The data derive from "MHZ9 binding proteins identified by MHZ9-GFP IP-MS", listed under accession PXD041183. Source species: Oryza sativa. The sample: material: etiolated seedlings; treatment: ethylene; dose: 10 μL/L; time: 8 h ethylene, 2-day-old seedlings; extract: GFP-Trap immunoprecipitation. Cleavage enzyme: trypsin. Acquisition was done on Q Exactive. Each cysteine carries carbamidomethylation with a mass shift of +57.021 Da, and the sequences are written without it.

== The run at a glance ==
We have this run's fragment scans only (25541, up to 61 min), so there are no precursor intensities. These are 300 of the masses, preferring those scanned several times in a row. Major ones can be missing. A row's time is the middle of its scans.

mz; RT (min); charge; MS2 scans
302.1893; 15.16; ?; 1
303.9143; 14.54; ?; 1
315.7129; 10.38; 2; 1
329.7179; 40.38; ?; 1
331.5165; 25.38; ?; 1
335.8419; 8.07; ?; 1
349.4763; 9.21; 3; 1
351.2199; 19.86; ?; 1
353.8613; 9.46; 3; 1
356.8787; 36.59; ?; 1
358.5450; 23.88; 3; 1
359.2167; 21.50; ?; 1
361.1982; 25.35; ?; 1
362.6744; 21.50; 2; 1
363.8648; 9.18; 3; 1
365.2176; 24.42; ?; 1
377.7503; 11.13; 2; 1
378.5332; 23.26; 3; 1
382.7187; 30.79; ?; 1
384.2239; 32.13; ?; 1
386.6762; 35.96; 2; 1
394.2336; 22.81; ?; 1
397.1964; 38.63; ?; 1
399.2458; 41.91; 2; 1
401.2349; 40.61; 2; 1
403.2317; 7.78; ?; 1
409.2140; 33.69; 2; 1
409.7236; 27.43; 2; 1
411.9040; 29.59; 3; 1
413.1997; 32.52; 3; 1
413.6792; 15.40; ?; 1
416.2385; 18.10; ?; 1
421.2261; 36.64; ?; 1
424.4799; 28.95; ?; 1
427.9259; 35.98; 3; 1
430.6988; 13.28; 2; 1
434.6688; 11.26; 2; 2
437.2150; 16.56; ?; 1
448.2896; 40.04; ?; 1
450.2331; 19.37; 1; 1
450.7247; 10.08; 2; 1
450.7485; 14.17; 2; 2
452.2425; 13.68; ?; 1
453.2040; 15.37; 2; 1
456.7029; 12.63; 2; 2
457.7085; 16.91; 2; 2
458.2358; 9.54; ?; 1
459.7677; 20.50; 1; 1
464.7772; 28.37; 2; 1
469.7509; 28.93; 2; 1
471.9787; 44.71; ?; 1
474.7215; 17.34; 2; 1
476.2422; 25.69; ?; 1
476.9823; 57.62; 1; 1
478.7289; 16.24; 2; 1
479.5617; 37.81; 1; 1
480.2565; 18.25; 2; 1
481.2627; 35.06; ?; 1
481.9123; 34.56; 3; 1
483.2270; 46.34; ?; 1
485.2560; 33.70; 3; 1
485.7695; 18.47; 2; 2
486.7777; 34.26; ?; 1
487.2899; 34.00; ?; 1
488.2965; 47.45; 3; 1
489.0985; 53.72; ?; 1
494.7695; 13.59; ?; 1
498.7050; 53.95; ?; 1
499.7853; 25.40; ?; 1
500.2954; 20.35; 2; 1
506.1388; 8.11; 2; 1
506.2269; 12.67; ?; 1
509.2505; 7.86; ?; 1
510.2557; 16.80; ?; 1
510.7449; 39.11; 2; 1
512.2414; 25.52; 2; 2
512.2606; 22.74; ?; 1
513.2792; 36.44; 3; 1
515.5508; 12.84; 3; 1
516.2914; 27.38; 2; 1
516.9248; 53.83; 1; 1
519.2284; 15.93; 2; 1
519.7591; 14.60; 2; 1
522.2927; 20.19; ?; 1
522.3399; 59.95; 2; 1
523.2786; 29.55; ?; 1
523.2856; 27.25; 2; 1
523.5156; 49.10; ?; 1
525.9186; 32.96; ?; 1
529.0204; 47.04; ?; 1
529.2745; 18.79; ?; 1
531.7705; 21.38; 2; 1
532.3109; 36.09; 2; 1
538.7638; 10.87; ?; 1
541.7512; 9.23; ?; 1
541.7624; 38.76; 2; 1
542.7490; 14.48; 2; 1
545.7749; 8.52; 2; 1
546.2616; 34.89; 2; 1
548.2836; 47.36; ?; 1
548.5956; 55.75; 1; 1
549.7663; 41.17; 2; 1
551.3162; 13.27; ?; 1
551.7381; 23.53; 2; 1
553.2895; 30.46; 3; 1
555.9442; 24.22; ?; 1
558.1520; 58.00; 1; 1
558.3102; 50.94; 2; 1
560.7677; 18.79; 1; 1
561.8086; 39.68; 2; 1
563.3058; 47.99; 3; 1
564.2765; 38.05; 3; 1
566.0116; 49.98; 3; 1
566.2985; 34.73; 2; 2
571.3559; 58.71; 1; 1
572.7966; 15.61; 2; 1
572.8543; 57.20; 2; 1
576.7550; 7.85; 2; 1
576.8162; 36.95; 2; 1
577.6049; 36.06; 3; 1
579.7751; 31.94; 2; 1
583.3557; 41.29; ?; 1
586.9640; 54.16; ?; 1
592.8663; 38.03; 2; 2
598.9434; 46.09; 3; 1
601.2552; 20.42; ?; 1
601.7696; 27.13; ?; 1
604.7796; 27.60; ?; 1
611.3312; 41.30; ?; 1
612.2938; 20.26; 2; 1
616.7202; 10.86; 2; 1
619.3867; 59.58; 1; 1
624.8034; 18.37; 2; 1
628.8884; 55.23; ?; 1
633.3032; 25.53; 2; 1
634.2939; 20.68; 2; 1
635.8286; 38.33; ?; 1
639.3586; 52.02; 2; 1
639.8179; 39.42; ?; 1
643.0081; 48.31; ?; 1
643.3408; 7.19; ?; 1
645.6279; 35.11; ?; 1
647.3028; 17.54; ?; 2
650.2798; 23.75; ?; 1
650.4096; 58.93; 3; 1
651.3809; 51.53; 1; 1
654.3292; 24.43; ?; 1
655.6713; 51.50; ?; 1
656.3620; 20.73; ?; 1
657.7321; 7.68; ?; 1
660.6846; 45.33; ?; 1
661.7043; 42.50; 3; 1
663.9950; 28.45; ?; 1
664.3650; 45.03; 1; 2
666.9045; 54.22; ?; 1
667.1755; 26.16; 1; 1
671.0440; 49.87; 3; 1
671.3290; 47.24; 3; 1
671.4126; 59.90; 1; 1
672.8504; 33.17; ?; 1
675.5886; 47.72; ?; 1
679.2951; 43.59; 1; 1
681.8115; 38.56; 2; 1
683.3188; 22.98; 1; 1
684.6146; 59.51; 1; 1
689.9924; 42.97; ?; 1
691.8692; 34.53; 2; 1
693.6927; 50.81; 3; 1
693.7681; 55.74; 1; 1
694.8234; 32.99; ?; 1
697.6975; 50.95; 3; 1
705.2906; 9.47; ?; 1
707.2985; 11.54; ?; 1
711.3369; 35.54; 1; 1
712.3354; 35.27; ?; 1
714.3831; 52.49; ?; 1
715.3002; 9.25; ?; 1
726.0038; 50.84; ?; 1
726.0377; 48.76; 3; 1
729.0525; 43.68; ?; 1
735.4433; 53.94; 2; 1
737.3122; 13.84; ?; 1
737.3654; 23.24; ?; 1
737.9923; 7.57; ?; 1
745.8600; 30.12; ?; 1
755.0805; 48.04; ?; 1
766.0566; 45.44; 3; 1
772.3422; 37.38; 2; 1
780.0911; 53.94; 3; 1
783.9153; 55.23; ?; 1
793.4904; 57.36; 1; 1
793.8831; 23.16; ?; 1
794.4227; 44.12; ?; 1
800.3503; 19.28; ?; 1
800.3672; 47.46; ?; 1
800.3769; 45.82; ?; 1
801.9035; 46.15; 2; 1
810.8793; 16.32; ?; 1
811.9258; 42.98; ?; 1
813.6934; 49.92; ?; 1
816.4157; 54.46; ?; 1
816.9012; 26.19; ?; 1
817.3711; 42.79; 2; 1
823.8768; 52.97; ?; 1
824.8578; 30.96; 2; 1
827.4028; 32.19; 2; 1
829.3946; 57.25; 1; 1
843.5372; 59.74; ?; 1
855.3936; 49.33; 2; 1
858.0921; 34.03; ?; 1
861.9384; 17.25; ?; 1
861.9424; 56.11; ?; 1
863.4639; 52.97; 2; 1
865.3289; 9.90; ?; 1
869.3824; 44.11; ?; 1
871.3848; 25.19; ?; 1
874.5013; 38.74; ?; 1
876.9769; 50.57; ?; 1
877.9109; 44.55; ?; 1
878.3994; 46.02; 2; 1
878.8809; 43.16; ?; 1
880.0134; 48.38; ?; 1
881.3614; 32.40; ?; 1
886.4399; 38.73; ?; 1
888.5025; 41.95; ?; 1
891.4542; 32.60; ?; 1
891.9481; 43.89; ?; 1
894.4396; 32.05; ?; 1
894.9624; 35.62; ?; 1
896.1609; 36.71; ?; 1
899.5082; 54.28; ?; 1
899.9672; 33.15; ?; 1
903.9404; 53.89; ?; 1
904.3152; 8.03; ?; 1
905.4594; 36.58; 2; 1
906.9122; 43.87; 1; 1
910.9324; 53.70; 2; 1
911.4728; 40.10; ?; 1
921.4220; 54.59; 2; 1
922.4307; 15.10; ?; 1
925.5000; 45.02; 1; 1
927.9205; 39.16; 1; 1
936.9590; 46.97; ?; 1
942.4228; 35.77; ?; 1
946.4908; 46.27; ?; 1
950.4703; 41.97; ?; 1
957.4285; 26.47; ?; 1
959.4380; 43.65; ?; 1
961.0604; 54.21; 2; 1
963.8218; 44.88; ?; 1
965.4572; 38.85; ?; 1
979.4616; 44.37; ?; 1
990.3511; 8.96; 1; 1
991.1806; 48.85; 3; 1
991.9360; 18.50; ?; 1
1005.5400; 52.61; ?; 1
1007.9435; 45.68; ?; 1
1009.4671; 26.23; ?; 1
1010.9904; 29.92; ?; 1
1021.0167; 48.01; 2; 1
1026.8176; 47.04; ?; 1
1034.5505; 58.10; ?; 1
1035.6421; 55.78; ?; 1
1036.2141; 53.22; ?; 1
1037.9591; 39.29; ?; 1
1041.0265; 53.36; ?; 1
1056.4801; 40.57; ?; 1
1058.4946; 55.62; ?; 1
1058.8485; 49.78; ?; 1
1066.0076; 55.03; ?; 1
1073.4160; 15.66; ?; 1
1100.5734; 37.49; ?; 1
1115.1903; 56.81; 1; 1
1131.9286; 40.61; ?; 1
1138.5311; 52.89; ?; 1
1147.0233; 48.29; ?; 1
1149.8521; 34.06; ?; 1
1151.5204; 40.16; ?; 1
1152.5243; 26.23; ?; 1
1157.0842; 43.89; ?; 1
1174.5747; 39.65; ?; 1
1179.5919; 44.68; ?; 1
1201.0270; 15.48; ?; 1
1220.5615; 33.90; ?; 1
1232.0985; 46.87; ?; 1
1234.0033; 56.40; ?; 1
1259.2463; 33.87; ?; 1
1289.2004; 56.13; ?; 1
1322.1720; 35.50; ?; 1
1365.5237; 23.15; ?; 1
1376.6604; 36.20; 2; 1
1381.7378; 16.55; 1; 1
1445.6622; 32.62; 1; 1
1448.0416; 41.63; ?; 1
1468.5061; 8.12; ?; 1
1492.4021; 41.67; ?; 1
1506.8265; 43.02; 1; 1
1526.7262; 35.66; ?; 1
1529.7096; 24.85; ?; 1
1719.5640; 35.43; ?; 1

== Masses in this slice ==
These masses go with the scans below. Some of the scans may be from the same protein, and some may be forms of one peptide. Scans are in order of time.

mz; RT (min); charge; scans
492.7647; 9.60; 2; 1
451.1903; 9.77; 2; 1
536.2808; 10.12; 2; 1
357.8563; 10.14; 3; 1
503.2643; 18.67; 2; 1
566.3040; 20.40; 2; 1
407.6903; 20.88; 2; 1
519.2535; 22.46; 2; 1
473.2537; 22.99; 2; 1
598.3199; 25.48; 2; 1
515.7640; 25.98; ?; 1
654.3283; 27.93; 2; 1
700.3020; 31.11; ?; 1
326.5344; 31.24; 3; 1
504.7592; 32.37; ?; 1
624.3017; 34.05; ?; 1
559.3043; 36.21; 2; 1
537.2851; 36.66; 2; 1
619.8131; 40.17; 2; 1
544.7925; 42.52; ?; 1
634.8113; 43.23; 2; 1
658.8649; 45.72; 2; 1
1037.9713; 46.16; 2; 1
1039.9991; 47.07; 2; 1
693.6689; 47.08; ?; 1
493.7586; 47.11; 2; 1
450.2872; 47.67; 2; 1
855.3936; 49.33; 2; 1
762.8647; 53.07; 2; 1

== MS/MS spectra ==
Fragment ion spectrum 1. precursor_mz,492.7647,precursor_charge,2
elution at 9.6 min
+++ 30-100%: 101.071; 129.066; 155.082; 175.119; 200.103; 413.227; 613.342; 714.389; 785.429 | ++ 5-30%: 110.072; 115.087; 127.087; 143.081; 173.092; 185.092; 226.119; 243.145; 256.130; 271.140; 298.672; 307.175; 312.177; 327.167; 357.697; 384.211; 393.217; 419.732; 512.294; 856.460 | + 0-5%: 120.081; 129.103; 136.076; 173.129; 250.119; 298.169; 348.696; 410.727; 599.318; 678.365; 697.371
Interpretation: GAAATTVTHR, probability 99%
Peak annotations: 101.07 [a2], 110.07 [imm H], 115.09 [AA-CO internal], 129.07 [b2], 143.08 [AA internal], 155.08 [AT-H2O internal], 173.09 [AT internal], 175.12 [y1], 200.10 [b3], 243.15 [a4], 271.14 [b4], 298.17 [y5-H2O++], 307.18 [y5++], 312.18 [y2], 348.70 [y6-H2O++], 357.70 [y6++], 384.21 [y7-H2O++], 393.22 [y7++], 413.23 [y3], 419.73 [y8-H2O++], 512.29 [y4], 613.34 [y5], 714.39 [y6], 785.43 [y7], 856.46 [y8]

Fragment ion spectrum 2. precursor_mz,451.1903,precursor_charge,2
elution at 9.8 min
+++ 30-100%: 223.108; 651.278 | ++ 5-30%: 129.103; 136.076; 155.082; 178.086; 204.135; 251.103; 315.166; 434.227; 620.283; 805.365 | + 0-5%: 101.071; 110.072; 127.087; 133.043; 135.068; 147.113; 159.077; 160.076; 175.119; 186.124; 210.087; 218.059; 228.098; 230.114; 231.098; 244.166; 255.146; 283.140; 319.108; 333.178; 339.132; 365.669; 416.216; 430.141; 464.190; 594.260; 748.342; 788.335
Interpretation: SYGCTEGK, probability 99%
Peak annotations: 129.10 [y1-H2O], 133.04 [imm C(cam)], 136.08 [imm Y], 147.11 [y1], 186.12 [y2-H2O], 204.14 [y2], 218.06 [GC internal], 223.11 [a2], 231.10 [TE internal], 251.10 [b2], 315.17 [y3-H2O], 319.11 [GCT internal], 333.18 [y3], 416.22 [y4-H2O], 434.23 [y4], 594.26 [y5], 651.28 [y6]

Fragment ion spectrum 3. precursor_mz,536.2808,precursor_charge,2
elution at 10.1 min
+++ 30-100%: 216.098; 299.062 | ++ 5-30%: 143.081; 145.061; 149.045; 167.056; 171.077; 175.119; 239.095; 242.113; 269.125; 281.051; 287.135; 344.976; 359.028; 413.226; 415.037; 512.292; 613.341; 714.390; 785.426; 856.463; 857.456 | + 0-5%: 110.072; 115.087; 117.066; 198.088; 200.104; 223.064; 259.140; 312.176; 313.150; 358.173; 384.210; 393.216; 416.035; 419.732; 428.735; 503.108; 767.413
Relative to scan 1, this peptide measures about 87.03 Da heavier. Recurring here: scan 1's y2, y3, y4, y5, y6, y7, y7++ and y8. Shifted by that mass: that scan's b2 to 216.10 (b3 here), b3 to 287.14 (b4 here), b4 to 358.17 (b5 here).
Interpretation: SGAAATTVTHR, probability 99%
Peak annotations: 110.07 [imm H], 115.09 [AA-CO internal], 117.07 [a2], 143.08 [AA internal], 145.06 [b2], 175.12 [y1], 198.09 [b3-H2O], 200.10 [GAA internal], 216.10 [b3], 259.14 [a4], 269.13 [b4-H2O], 287.14 [b4], 312.18 [y2], 358.17 [b5], 384.21 [y7-H2O++], 393.22 [y7++], 413.23 [y3], 419.73 [y8-H2O++], 428.74 [y8++], 512.29 [y4], 613.34 [y5], 714.39 [y6], 767.41 [y7-H2O], 785.43 [y7], 856.46 [y8]

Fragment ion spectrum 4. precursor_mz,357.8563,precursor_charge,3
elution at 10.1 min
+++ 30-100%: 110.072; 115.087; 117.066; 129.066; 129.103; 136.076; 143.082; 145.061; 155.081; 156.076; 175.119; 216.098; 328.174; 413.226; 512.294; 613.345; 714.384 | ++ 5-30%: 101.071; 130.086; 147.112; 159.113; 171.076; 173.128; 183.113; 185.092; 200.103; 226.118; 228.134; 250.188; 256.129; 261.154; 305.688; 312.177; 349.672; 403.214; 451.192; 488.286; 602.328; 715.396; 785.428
The same neutral mass as scan 3, at another charge and at about the same time. The peaks in common include scan 3's b3, y1, y2, y3, y4, y5, y6 and y7.
Interpretation: SGAAATTVTHR, probability 99%
Peak annotations: 101.07 [GA-CO internal], 110.07 [imm H], 115.09 [AA-CO internal], 117.07 [a2], 129.07 [GA internal], 143.08 [AA internal], 145.06 [b2], 175.12 [y1], 200.10 [GAA internal], 216.10 [b3], 312.18 [y2], 413.23 [y3], 512.29 [y4], 613.35 [y5], 714.38 [y6], 785.43 [y7]

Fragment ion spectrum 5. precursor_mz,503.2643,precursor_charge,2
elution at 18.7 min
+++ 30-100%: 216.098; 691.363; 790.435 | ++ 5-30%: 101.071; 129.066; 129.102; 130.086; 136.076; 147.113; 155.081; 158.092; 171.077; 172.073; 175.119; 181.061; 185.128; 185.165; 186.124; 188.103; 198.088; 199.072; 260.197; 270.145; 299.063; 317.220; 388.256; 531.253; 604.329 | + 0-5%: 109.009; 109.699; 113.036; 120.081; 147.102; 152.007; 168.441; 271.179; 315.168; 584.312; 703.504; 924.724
Interpretation: TNVSSEAGLK, probability 99%
Peak annotations: 101.07 [AG-CO internal], 129.07 [AG internal], 129.10 [y1-H2O], 130.09 [y1-NH3], 147.11 [y1], 188.10 [a2], 198.09 [b2-H2O], 199.07 [b2-NH3], 216.10 [b2], 260.20 [y2], 315.17 [b3], 317.22 [y3], 388.26 [y4], 604.33 [y6], 691.36 [y7], 790.44 [y8]

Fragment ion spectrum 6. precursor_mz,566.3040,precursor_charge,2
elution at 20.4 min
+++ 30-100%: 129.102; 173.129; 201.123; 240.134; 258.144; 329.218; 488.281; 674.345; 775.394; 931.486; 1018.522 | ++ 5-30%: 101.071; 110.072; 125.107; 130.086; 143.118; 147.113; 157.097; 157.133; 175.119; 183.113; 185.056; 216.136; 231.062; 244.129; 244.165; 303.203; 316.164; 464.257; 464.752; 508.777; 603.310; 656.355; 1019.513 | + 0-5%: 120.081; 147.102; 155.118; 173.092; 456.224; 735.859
Interpretation: LSGVTADGQGVK, probability 99%
Peak annotations: 101.07 [imm Q], 129.10 [y1-H2O], 130.09 [y1-NH3], 147.11 [y1], 157.10 [GV internal], 173.09 [TA internal], 173.13 [a2], 183.11 [b2-H2O], 201.12 [b2], 240.13 [b3-H2O], 244.13 [SGV internal], 258.14 [b3], 303.20 [y3], 488.28 [y5], 603.31 [y6], 674.35 [y7], 775.39 [y8], 931.49 [y10], 1018.52 [y11]

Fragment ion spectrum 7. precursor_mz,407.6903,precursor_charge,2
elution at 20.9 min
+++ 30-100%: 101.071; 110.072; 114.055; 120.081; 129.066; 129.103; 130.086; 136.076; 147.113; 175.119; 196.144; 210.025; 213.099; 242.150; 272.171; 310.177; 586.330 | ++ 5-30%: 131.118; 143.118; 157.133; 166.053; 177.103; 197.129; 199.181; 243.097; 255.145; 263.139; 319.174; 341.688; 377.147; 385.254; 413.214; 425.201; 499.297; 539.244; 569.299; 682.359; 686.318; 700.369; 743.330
Interpretation: AGFNDYK, probability 99%
Peak annotations: 101.07 [a2], 120.08 [imm F], 129.07 [b2], 129.10 [y1-H2O], 130.09 [y1-NH3], 136.08 [imm Y], 147.11 [y1], 310.18 [y2], 377.15 [FND internal], 425.20 [y3], 539.24 [y4], 686.32 [y5], 743.33 [y6]

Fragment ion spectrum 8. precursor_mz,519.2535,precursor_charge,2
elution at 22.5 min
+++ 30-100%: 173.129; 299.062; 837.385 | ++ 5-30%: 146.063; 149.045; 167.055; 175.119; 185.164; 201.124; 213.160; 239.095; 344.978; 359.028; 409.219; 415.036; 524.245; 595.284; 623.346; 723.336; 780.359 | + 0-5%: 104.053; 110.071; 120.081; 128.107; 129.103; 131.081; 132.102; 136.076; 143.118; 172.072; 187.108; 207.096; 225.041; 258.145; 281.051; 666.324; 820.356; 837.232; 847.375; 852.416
Interpretation: SLGGGAADYAR, probability 99%
Peak annotations: 136.08 [imm Y], 172.07 [GGG internal], 173.13 [a2], 175.12 [y1], 201.12 [b2], 258.15 [b3], 409.22 [y3], 524.25 [y4], 595.28 [y5], 666.32 [y6], 723.34 [y7], 780.36 [y8], 820.36 [y9-NH3], 837.39 [y9]

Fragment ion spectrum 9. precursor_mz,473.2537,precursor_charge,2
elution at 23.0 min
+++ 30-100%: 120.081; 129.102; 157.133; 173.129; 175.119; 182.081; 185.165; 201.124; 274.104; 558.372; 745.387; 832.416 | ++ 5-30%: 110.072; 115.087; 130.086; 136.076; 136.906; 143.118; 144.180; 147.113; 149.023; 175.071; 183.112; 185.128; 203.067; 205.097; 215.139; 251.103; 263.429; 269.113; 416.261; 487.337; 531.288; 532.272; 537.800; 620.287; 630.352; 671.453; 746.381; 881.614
Interpretation: ISDVDIQR, probability 99%
Peak annotations: 173.13 [a2], 175.12 [y1], 183.11 [b2-H2O], 201.12 [b2], 416.26 [y3], 531.29 [y4], 630.35 [y5], 745.39 [y6], 832.42 [y7]

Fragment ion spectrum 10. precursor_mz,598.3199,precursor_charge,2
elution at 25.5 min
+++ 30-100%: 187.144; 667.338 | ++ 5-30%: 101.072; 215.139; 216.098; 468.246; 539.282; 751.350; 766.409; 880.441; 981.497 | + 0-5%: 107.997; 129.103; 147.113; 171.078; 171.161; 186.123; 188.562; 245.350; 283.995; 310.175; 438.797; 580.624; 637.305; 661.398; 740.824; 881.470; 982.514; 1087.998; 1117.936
Interpretation: TLTNVGAAGTYK, probability 99%
Peak annotations: 129.10 [y1-H2O], 147.11 [y1], 187.14 [a2], 215.14 [b2], 216.10 [TN internal], 310.18 [y2], 468.25 [y4], 539.28 [y5], 667.34 [y7], 766.41 [y8], 880.44 [y9], 981.50 [y10]

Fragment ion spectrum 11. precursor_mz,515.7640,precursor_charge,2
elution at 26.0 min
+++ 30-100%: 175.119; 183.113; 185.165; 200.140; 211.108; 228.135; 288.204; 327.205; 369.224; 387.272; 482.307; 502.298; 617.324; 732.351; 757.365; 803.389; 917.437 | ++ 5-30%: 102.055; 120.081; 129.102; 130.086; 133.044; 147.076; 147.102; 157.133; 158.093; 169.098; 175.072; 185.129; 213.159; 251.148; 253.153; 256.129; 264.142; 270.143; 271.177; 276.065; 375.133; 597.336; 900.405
Interpretation: LNADDDVIR, probability 99%
Peak annotations: 158.09 [y1-NH3], 175.12 [y1], 185.17 [VI-CO internal], 200.14 [a2], 211.11 [b2-NH3], 213.16 [VI internal], 228.14 [b2], 271.18 [a3], 288.20 [y2], 387.27 [y3], 502.30 [y4], 617.32 [y5], 732.35 [y6], 803.39 [y7], 900.41 [y8-NH3], 917.44 [y8]

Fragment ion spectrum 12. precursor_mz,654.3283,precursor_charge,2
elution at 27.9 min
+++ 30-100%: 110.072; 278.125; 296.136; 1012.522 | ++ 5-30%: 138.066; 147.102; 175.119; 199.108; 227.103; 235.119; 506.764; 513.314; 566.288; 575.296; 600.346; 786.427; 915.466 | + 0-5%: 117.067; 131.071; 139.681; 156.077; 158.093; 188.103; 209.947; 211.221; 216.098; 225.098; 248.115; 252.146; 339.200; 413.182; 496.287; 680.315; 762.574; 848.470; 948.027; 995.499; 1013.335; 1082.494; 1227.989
Interpretation: SAHPEWSPAAVR, probability 99%
Peak annotations: 110.07 [imm H], 158.09 [y1-NH3], 175.12 [y1], 199.11 [PE-CO internal], 227.10 [PE internal], 235.12 [HP internal], 278.13 [b3-H2O], 296.14 [b3], 339.20 [PAAV internal], 413.18 [PEW internal], 496.29 [y5-NH3], 506.76 [y9++], 513.31 [y5], 566.29 [y10-H2O++], 575.30 [y10++], 600.35 [y6], 786.43 [y7], 915.47 [y8], 995.50 [y9-NH3], 1012.52 [y9]

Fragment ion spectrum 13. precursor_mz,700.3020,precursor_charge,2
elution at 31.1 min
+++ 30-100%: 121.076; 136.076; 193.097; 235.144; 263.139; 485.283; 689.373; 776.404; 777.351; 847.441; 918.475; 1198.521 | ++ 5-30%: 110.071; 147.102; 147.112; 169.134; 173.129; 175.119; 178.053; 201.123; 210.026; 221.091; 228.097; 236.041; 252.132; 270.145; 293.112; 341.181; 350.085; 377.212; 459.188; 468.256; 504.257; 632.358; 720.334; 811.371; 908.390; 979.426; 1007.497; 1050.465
Interpretation: GYEAAMGPMDTTR, probability 99%
Peak annotations: 136.08 [imm Y], 175.12 [y1], 193.10 [a2], 221.09 [b2], 377.21 [y3], 720.33 [y6], 777.35 [y7], 908.39 [y8], 979.43 [y9], 1050.47 [y10]

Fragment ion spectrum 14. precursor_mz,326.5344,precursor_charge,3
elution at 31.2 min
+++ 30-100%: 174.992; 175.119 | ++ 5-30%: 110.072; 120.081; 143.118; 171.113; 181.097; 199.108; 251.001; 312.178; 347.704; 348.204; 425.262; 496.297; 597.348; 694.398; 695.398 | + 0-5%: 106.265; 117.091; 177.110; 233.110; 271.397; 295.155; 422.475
Interpretation: LGIPTAIHR, probability 99%
Peak annotations: 110.07 [imm H], 143.12 [a2], 171.11 [b2], 175.12 [y1], 181.10 [PT-H2O internal], 199.11 [PT internal], 295.16 [y2-NH3], 312.18 [y2], 347.70 [y6++], 425.26 [y3], 496.30 [y4], 597.35 [y5], 694.40 [y6]

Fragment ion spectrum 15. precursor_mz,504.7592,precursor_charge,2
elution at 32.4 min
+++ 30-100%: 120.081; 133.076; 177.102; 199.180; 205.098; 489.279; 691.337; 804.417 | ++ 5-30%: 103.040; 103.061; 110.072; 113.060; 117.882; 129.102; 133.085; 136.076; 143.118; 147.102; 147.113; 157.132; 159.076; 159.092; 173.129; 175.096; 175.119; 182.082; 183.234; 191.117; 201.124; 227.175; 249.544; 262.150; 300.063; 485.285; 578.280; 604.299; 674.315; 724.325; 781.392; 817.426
Interpretation: GFISDNISR, probability 99%
Peak annotations: 120.08 [imm F], 173.13 [IS-CO internal], 175.12 [y1], 177.10 [a2], 201.12 [IS internal], 205.10 [b2], 262.15 [y2], 489.28 [y4], 604.30 [y5], 674.32 [y6-NH3], 691.34 [y6], 804.42 [y7]

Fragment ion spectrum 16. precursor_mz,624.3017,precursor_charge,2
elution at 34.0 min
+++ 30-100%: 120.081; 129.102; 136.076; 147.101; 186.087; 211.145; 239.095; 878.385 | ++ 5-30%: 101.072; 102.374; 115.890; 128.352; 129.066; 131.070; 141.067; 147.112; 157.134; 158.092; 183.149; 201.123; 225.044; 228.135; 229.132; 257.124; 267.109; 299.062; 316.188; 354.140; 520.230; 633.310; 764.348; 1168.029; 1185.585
Interpretation: AGGALNMIDEEK, probability 99%
Peak annotations: 101.07 [a2], 129.07 [b2], 129.10 [y1-H2O], 147.11 [y1], 158.09 [a3], 186.09 [b3], 257.12 [b4], 520.23 [y4], 633.31 [y5], 764.35 [y6], 878.39 [y7]

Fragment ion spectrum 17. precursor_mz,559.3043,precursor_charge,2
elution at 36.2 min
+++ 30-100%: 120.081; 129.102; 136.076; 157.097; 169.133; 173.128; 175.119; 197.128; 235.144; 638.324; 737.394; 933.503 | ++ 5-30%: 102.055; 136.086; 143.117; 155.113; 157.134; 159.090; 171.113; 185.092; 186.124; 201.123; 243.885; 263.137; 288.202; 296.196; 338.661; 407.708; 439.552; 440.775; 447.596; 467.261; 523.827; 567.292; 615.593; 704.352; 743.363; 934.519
Interpretation: PSPVVAAFSSR, probability 99%
Peak annotations: 120.08 [imm F], 157.10 [a2], 175.12 [y1], 185.09 [b2], 296.20 [PVV internal], 467.26 [y9++], 567.29 [y5], 638.32 [y6], 737.39 [y7]

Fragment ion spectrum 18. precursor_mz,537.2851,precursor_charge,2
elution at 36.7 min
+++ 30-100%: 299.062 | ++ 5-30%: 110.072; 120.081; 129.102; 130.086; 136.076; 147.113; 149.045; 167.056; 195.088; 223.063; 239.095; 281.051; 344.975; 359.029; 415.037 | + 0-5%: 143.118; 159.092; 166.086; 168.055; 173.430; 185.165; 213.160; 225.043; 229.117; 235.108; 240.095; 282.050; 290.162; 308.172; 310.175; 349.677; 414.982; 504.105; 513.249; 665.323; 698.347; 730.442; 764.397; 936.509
Interpretation: HGLLDEVYK, probability 99%
Peak annotations: 110.07 [imm H], 129.10 [y1-H2O], 130.09 [y1-NH3], 136.08 [imm Y], 147.11 [y1], 195.09 [b2], 290.16 [b3-H2O], 308.17 [b3], 310.18 [y2], 665.32 [b6], 764.40 [b7], 936.51 [y8]

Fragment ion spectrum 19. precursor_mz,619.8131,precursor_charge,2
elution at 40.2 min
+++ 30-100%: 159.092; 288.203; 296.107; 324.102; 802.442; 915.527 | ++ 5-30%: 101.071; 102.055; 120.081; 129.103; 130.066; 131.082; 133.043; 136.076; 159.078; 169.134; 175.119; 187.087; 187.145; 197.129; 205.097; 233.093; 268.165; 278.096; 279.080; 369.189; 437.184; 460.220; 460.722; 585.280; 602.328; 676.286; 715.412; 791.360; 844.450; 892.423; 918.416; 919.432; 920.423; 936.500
Interpretation: CYLSLAEQVR, probability 99%
Peak annotations: 101.07 [imm Q], 102.06 [imm E], 133.04 [a1], 136.08 [imm Y], 175.12 [y1], 296.11 [a2], 324.10 [b2], 437.18 [b3], 602.33 [y5], 715.41 [y6], 802.44 [y7], 915.53 [y8]

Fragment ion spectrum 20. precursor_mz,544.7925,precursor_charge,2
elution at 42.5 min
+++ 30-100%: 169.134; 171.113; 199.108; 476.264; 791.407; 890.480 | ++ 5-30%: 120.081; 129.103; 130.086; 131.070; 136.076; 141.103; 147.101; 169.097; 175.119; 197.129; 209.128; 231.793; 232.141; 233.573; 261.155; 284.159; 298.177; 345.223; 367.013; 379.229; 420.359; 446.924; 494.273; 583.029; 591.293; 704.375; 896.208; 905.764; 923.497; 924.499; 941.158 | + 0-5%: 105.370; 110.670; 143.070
Interpretation: TPVSLDMLGR, probability 99%
Peak annotations: 169.13 [PV-CO internal], 171.11 [a2], 175.12 [y1], 197.13 [PV internal], 199.11 [b2], 232.14 [y2], 284.16 [PVS internal], 298.18 [b3], 345.22 [y3], 476.26 [y4], 494.27 [y9++], 591.29 [y5], 704.38 [y6], 791.41 [y7], 890.48 [y8]

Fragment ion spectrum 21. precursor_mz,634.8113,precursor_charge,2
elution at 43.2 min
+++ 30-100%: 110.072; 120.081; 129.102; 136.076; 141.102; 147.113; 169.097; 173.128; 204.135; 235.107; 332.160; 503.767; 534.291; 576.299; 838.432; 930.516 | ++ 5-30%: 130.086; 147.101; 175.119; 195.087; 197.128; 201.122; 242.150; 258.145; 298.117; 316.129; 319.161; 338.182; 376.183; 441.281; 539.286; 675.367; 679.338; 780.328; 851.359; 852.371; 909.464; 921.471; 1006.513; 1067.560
Interpretation: DFPAYVSLGN(deam)GK, probability 99%
Peak annotations: 120.08 [imm F], 129.10 [y1-H2O], 130.09 [y1-NH3], 136.08 [imm Y], 141.10 [PA-CO internal], 147.11 [y1], 169.10 [PA internal], 173.13 [SL-CO internal], 201.12 [SL internal], 204.14 [y2], 235.11 [a2], 258.15 [SLG internal], 319.16 [y3], 332.16 [a3], 376.18 [y4], 503.77 [y10++], 576.30 [y6], 675.37 [y7], 838.43 [y8], 909.46 [y9], 1006.51 [y10]

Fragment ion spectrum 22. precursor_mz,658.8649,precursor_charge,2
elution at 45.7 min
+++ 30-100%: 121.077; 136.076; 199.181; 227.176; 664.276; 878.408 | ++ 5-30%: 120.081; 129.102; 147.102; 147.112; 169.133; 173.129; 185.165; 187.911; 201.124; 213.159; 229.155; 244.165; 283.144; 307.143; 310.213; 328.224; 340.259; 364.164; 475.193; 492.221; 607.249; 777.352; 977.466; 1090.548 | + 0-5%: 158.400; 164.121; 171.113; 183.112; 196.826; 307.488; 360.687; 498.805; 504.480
Interpretation: LLLVTLGDQGCK, probability 99%
Peak annotations: 129.10 [y1-H2O], 147.11 [y1], 171.11 [LG internal], 173.13 [VT-CO internal], 183.11 [VT-H2O internal], 185.17 [LV-CO internal], 199.18 [a2], 201.12 [VT internal], 213.16 [LV internal], 227.18 [b2], 307.14 [y2], 340.26 [b3], 364.16 [y3], 475.19 [y4-NH3], 492.22 [y4], 607.25 [y5], 664.28 [y6], 777.35 [y7], 878.41 [y8], 977.47 [y9], 1090.55 [y10]

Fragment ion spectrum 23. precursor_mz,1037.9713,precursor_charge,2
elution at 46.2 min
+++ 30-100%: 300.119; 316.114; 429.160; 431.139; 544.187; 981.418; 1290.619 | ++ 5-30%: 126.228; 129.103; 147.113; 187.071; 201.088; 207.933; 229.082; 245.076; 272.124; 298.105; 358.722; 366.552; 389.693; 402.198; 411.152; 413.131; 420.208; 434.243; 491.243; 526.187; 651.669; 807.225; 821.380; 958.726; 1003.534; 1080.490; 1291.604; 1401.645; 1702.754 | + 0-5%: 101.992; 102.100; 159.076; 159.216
Interpretation: (ac)-ADAEDIQPLVCDNGTGMVK, probability 99%
Peak annotations: 129.10 [y1-H2O], 147.11 [y1], 159.08 [GT internal], 187.07 [DA internal], 201.09 [a2], 229.08 [b2], 245.08 [ED internal], 272.12 [a3], 298.11 [DAE-H2O internal], 300.12 [b3], 316.11 [DAE internal], 411.15 [b4-H2O], 429.16 [b4], 431.14 [DAED internal], 434.24 [y4], 544.19 [b5], 821.38 [y8], 981.42 [y9], 1080.49 [y10], 1290.62 [y12], 1401.65 [y13-NH3]

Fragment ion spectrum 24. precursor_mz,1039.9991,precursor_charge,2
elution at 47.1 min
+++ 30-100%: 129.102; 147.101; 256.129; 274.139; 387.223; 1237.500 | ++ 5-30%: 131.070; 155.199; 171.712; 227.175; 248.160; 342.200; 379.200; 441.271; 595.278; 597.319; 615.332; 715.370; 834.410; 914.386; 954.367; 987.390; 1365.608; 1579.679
Interpretation: SSVLLDVKPWDDETDMTK, probability 99%
Peak annotations: 129.10 [y1-H2O], 227.18 [LL internal], 248.16 [y2], 256.13 [b3-H2O], 274.14 [b3], 342.20 [LLD internal], 379.20 [y3], 387.22 [b4], 441.27 [VLLD internal], 595.28 [y5], 597.32 [b6-H2O], 615.33 [b6], 954.37 [y8], 1237.50 [y10], 1365.61 [y11], 1579.68 [y13]

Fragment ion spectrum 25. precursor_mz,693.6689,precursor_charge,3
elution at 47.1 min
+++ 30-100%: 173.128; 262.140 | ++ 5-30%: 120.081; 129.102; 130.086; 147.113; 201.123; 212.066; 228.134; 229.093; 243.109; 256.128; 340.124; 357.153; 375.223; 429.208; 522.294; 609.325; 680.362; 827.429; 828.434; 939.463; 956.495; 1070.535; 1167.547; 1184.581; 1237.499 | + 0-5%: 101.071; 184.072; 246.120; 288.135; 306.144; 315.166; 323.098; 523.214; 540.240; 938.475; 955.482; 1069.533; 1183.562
Interpretation: SSVLLDVKPWDDETDMTK, probability 60%; none of these, probability 40%
Peak annotations: 129.10 [y1-H2O], 130.09 [y1-NH3], 147.11 [y1], 256.13 [b3-H2O], 1237.50 [y10]
Likely also present: SLNNQFASFIDK (2+, m/z 692.35): 201.12 [b2], 262.14 [y2], 315.17 [b3], 375.22 [y3], 429.21 [b4], 522.29 [y4], 609.33 [y5], 680.36 [y6], 827.43 [y7], 1069.53 [y9]

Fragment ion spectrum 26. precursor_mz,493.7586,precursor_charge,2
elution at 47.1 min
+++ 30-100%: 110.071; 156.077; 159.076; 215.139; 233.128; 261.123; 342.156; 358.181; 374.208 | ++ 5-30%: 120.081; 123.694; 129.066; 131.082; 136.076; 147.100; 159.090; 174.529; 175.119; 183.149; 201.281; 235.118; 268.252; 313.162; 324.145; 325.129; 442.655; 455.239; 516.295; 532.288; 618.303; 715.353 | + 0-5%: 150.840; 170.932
Interpretation: TGLPYIWH, probability 99%
Peak annotations: 110.07 [imm H], 131.08 [a2], 136.08 [imm Y], 156.08 [y1], 159.08 [b2], 159.09 [imm W], 233.13 [PY-CO internal], 261.12 [PY internal], 324.15 [y2-H2O], 342.16 [y2], 358.18 [y5++], 374.21 [LPY internal], 455.24 [y3], 618.30 [y4], 715.35 [y5]

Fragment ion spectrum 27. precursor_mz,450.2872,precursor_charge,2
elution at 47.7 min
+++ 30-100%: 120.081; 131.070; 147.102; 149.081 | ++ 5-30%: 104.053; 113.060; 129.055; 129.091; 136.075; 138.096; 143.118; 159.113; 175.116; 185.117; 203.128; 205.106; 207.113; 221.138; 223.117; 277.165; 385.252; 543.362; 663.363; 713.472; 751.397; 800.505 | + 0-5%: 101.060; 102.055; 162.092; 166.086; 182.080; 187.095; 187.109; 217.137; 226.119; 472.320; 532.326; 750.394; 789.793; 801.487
Interpretation: VSGLAALLR, probability 99%
Peak annotations: 159.11 [a2], 175.12 [y1], 187.11 [b2], 226.12 [b3-H2O], 472.32 [y4], 543.36 [y5], 713.47 [y7], 800.51 [y8]

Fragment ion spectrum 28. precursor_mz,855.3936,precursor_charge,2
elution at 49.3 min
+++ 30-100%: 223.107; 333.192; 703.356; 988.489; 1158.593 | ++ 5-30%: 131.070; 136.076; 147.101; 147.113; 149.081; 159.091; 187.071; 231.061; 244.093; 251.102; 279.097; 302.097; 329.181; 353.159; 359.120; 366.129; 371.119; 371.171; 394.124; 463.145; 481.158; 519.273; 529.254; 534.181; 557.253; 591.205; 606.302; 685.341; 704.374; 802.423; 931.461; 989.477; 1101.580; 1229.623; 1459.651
Interpretation: SYDDAGLGEVPSWWK, probability 99%
Peak annotations: 136.08 [imm Y], 147.11 [y1], 159.09 [imm W], 187.07 [DA internal], 223.11 [a2], 231.06 [DD internal], 244.09 [DAG internal], 251.10 [b2], 279.10 [YD internal], 302.10 [DDA internal], 333.19 [y2], 353.16 [PSW-H2O internal], 359.12 [DDAG internal], 366.13 [b3], 371.17 [PSW internal], 394.12 [YDD internal], 463.15 [b4-H2O], 481.16 [b4], 519.27 [y3], 534.18 [b5-H2O], 557.25 [PSWW internal], 591.21 [b6-H2O], 606.30 [y4], 685.34 [y5-H2O], 703.36 [y5], 802.42 [y6], 931.46 [y7], 988.49 [y8], 1101.58 [y9], 1158.59 [y10], 1229.62 [y11]

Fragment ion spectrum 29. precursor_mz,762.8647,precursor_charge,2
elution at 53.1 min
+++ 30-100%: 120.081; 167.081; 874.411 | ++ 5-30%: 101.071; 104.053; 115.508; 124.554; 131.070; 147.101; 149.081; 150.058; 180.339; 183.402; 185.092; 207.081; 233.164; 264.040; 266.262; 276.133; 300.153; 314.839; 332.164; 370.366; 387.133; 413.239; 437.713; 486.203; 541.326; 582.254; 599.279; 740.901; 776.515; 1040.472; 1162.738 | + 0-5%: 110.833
Interpretation: CPEVLFQPSFIGM, probability 99%
Peak annotations: 101.07 [imm Q], 104.05 [imm M], 120.08 [imm F], 150.06 [y1], 167.08 [PS-H2O internal], 185.09 [PS internal], 207.08 [y2], 276.13 [FQ internal], 387.13 [b3], 486.20 [b4], 599.28 [b5], 874.41 [b7], 1040.47 [b9-H2O]

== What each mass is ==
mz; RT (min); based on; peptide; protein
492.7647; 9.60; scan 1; GAAATTVTHR; Os03g0605300 protein (A3AK96)
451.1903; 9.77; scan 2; SYGCTEGK; Os03g0605300 protein (A3AK96)
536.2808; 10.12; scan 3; SGAAATTVTHR; Os03g0605300 protein (A3AK96)
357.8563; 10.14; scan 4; SGAAATTVTHR; Os03g0605300 protein (A3AK96)
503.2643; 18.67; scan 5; TNVSSEAGLK; Os07g0614500
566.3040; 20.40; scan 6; LSGVTADGQGVK; Os07g0614500
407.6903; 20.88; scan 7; AGFNDYK; O-methyltransferase (Q53LW7)
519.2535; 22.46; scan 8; SLGGGAADYAR; Os03g0605300 protein (A3AK96)
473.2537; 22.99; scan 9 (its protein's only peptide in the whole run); ISDVDIQR; CML13 (or a close relative) (rests on one peptide)
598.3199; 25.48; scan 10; TLTNVGAAGTYK; Os03g0605300 protein (A3AK96)
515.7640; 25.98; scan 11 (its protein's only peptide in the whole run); LNADDDVIR; Os03g0843400 protein (A0A0P0W5E9) (rests on one peptide)
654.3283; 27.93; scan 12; SAHPEWSPAAVR; Os03g0605300 protein (A3AK96)
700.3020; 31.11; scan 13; GYEAAMGPMDTTR; Os03g0605300 protein (A3AK96)
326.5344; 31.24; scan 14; LGIPTAIHR; O-methyltransferase (Q53LW7)
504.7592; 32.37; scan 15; GFISDNISR; Os09g0446200 protein (A0A0P0XMI4)
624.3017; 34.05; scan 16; AGGALNMIDEEK; HEMB
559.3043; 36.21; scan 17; PSPVVAAFSSR; Os03g0605300 protein (A3AK96)
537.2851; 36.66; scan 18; HGLLDEVYK; HEMB
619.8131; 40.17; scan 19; CYLSLAEQVR; UAM1
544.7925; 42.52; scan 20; TPVSLDMLGR; Vacuolar proton pump subunit B (A3BCW4)
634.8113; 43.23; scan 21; DFPAYVSLGN(deam)GK; Os03g0605300 protein (A3AK96)
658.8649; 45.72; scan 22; LLLVTLGDQGCK; FRK1
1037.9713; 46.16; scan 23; (ac)-ADAEDIQPLVCDNGTGMVK; ACT1 (or a close relative)
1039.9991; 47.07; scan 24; SSVLLDVKPWDDETDMTK; Os07g0614500
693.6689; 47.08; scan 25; SSVLLDVKPWDDETDMTK (uncertain); Os07g0614500, if the peptide is right
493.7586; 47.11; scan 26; TGLPYIWH; UAM1 (or a close relative)
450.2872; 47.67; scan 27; VSGLAALLR; Os03g0605300 protein (A3AK96)
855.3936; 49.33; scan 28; SYDDAGLGEVPSWWK; Os03g0605300 protein (A3AK96)
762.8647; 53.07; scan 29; CPEVLFQPSFIGM; ACT1 (or a close relative)

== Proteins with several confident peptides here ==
- Scans 1, 2, 3, 4, 8, 10, 12, 13, 17, 21, 27 and 28: 11 peptides of Os03g0605300 protein (OSJNBa0004G03.20, A3AK96). These scans cover residues 142-156, 183-195, 275-285, 334-345, 476-486, 542-562, 642-649, 676-686 and 688-699 of its 765 residues.
- Scans 5, 6 and 24: 3 peptides of Elongation factor 1-delta 1 (Os07g0614500, Q40680). These scans cover residues 6-15, 67-78 and 141-158 of its 229 residues. Scan 25 may belong here too.
- Scans 7 and 14: 2 peptides of O-methyltransferase (LOC_Os11g20090, Q53LW7). These scans cover residues 42-50 and 360-366 of its 441 residues.
- Scans 16 and 18: 2 peptides of Delta-aminolevulinic acid dehydratase, chloroplastic (HEMB, Q5Z8V9). These scans cover residues 154-162 and 380-391 of its 426 residues.
- Scans 19 and 26: 2 peptides of UDP-arabinopyranose mutase 1 (UAM1, Q8H8T0). These scans cover residues 266-273 and 315-324 of its 364 residues. 1 of the peptides could also come from a close relative.
- Scans 23 and 29: 2 peptides of Actin-1 (ACT1, Q10DV7). These scans cover residues 2-20 and 259-271 of its 377 residues. Each could also come from a close relative.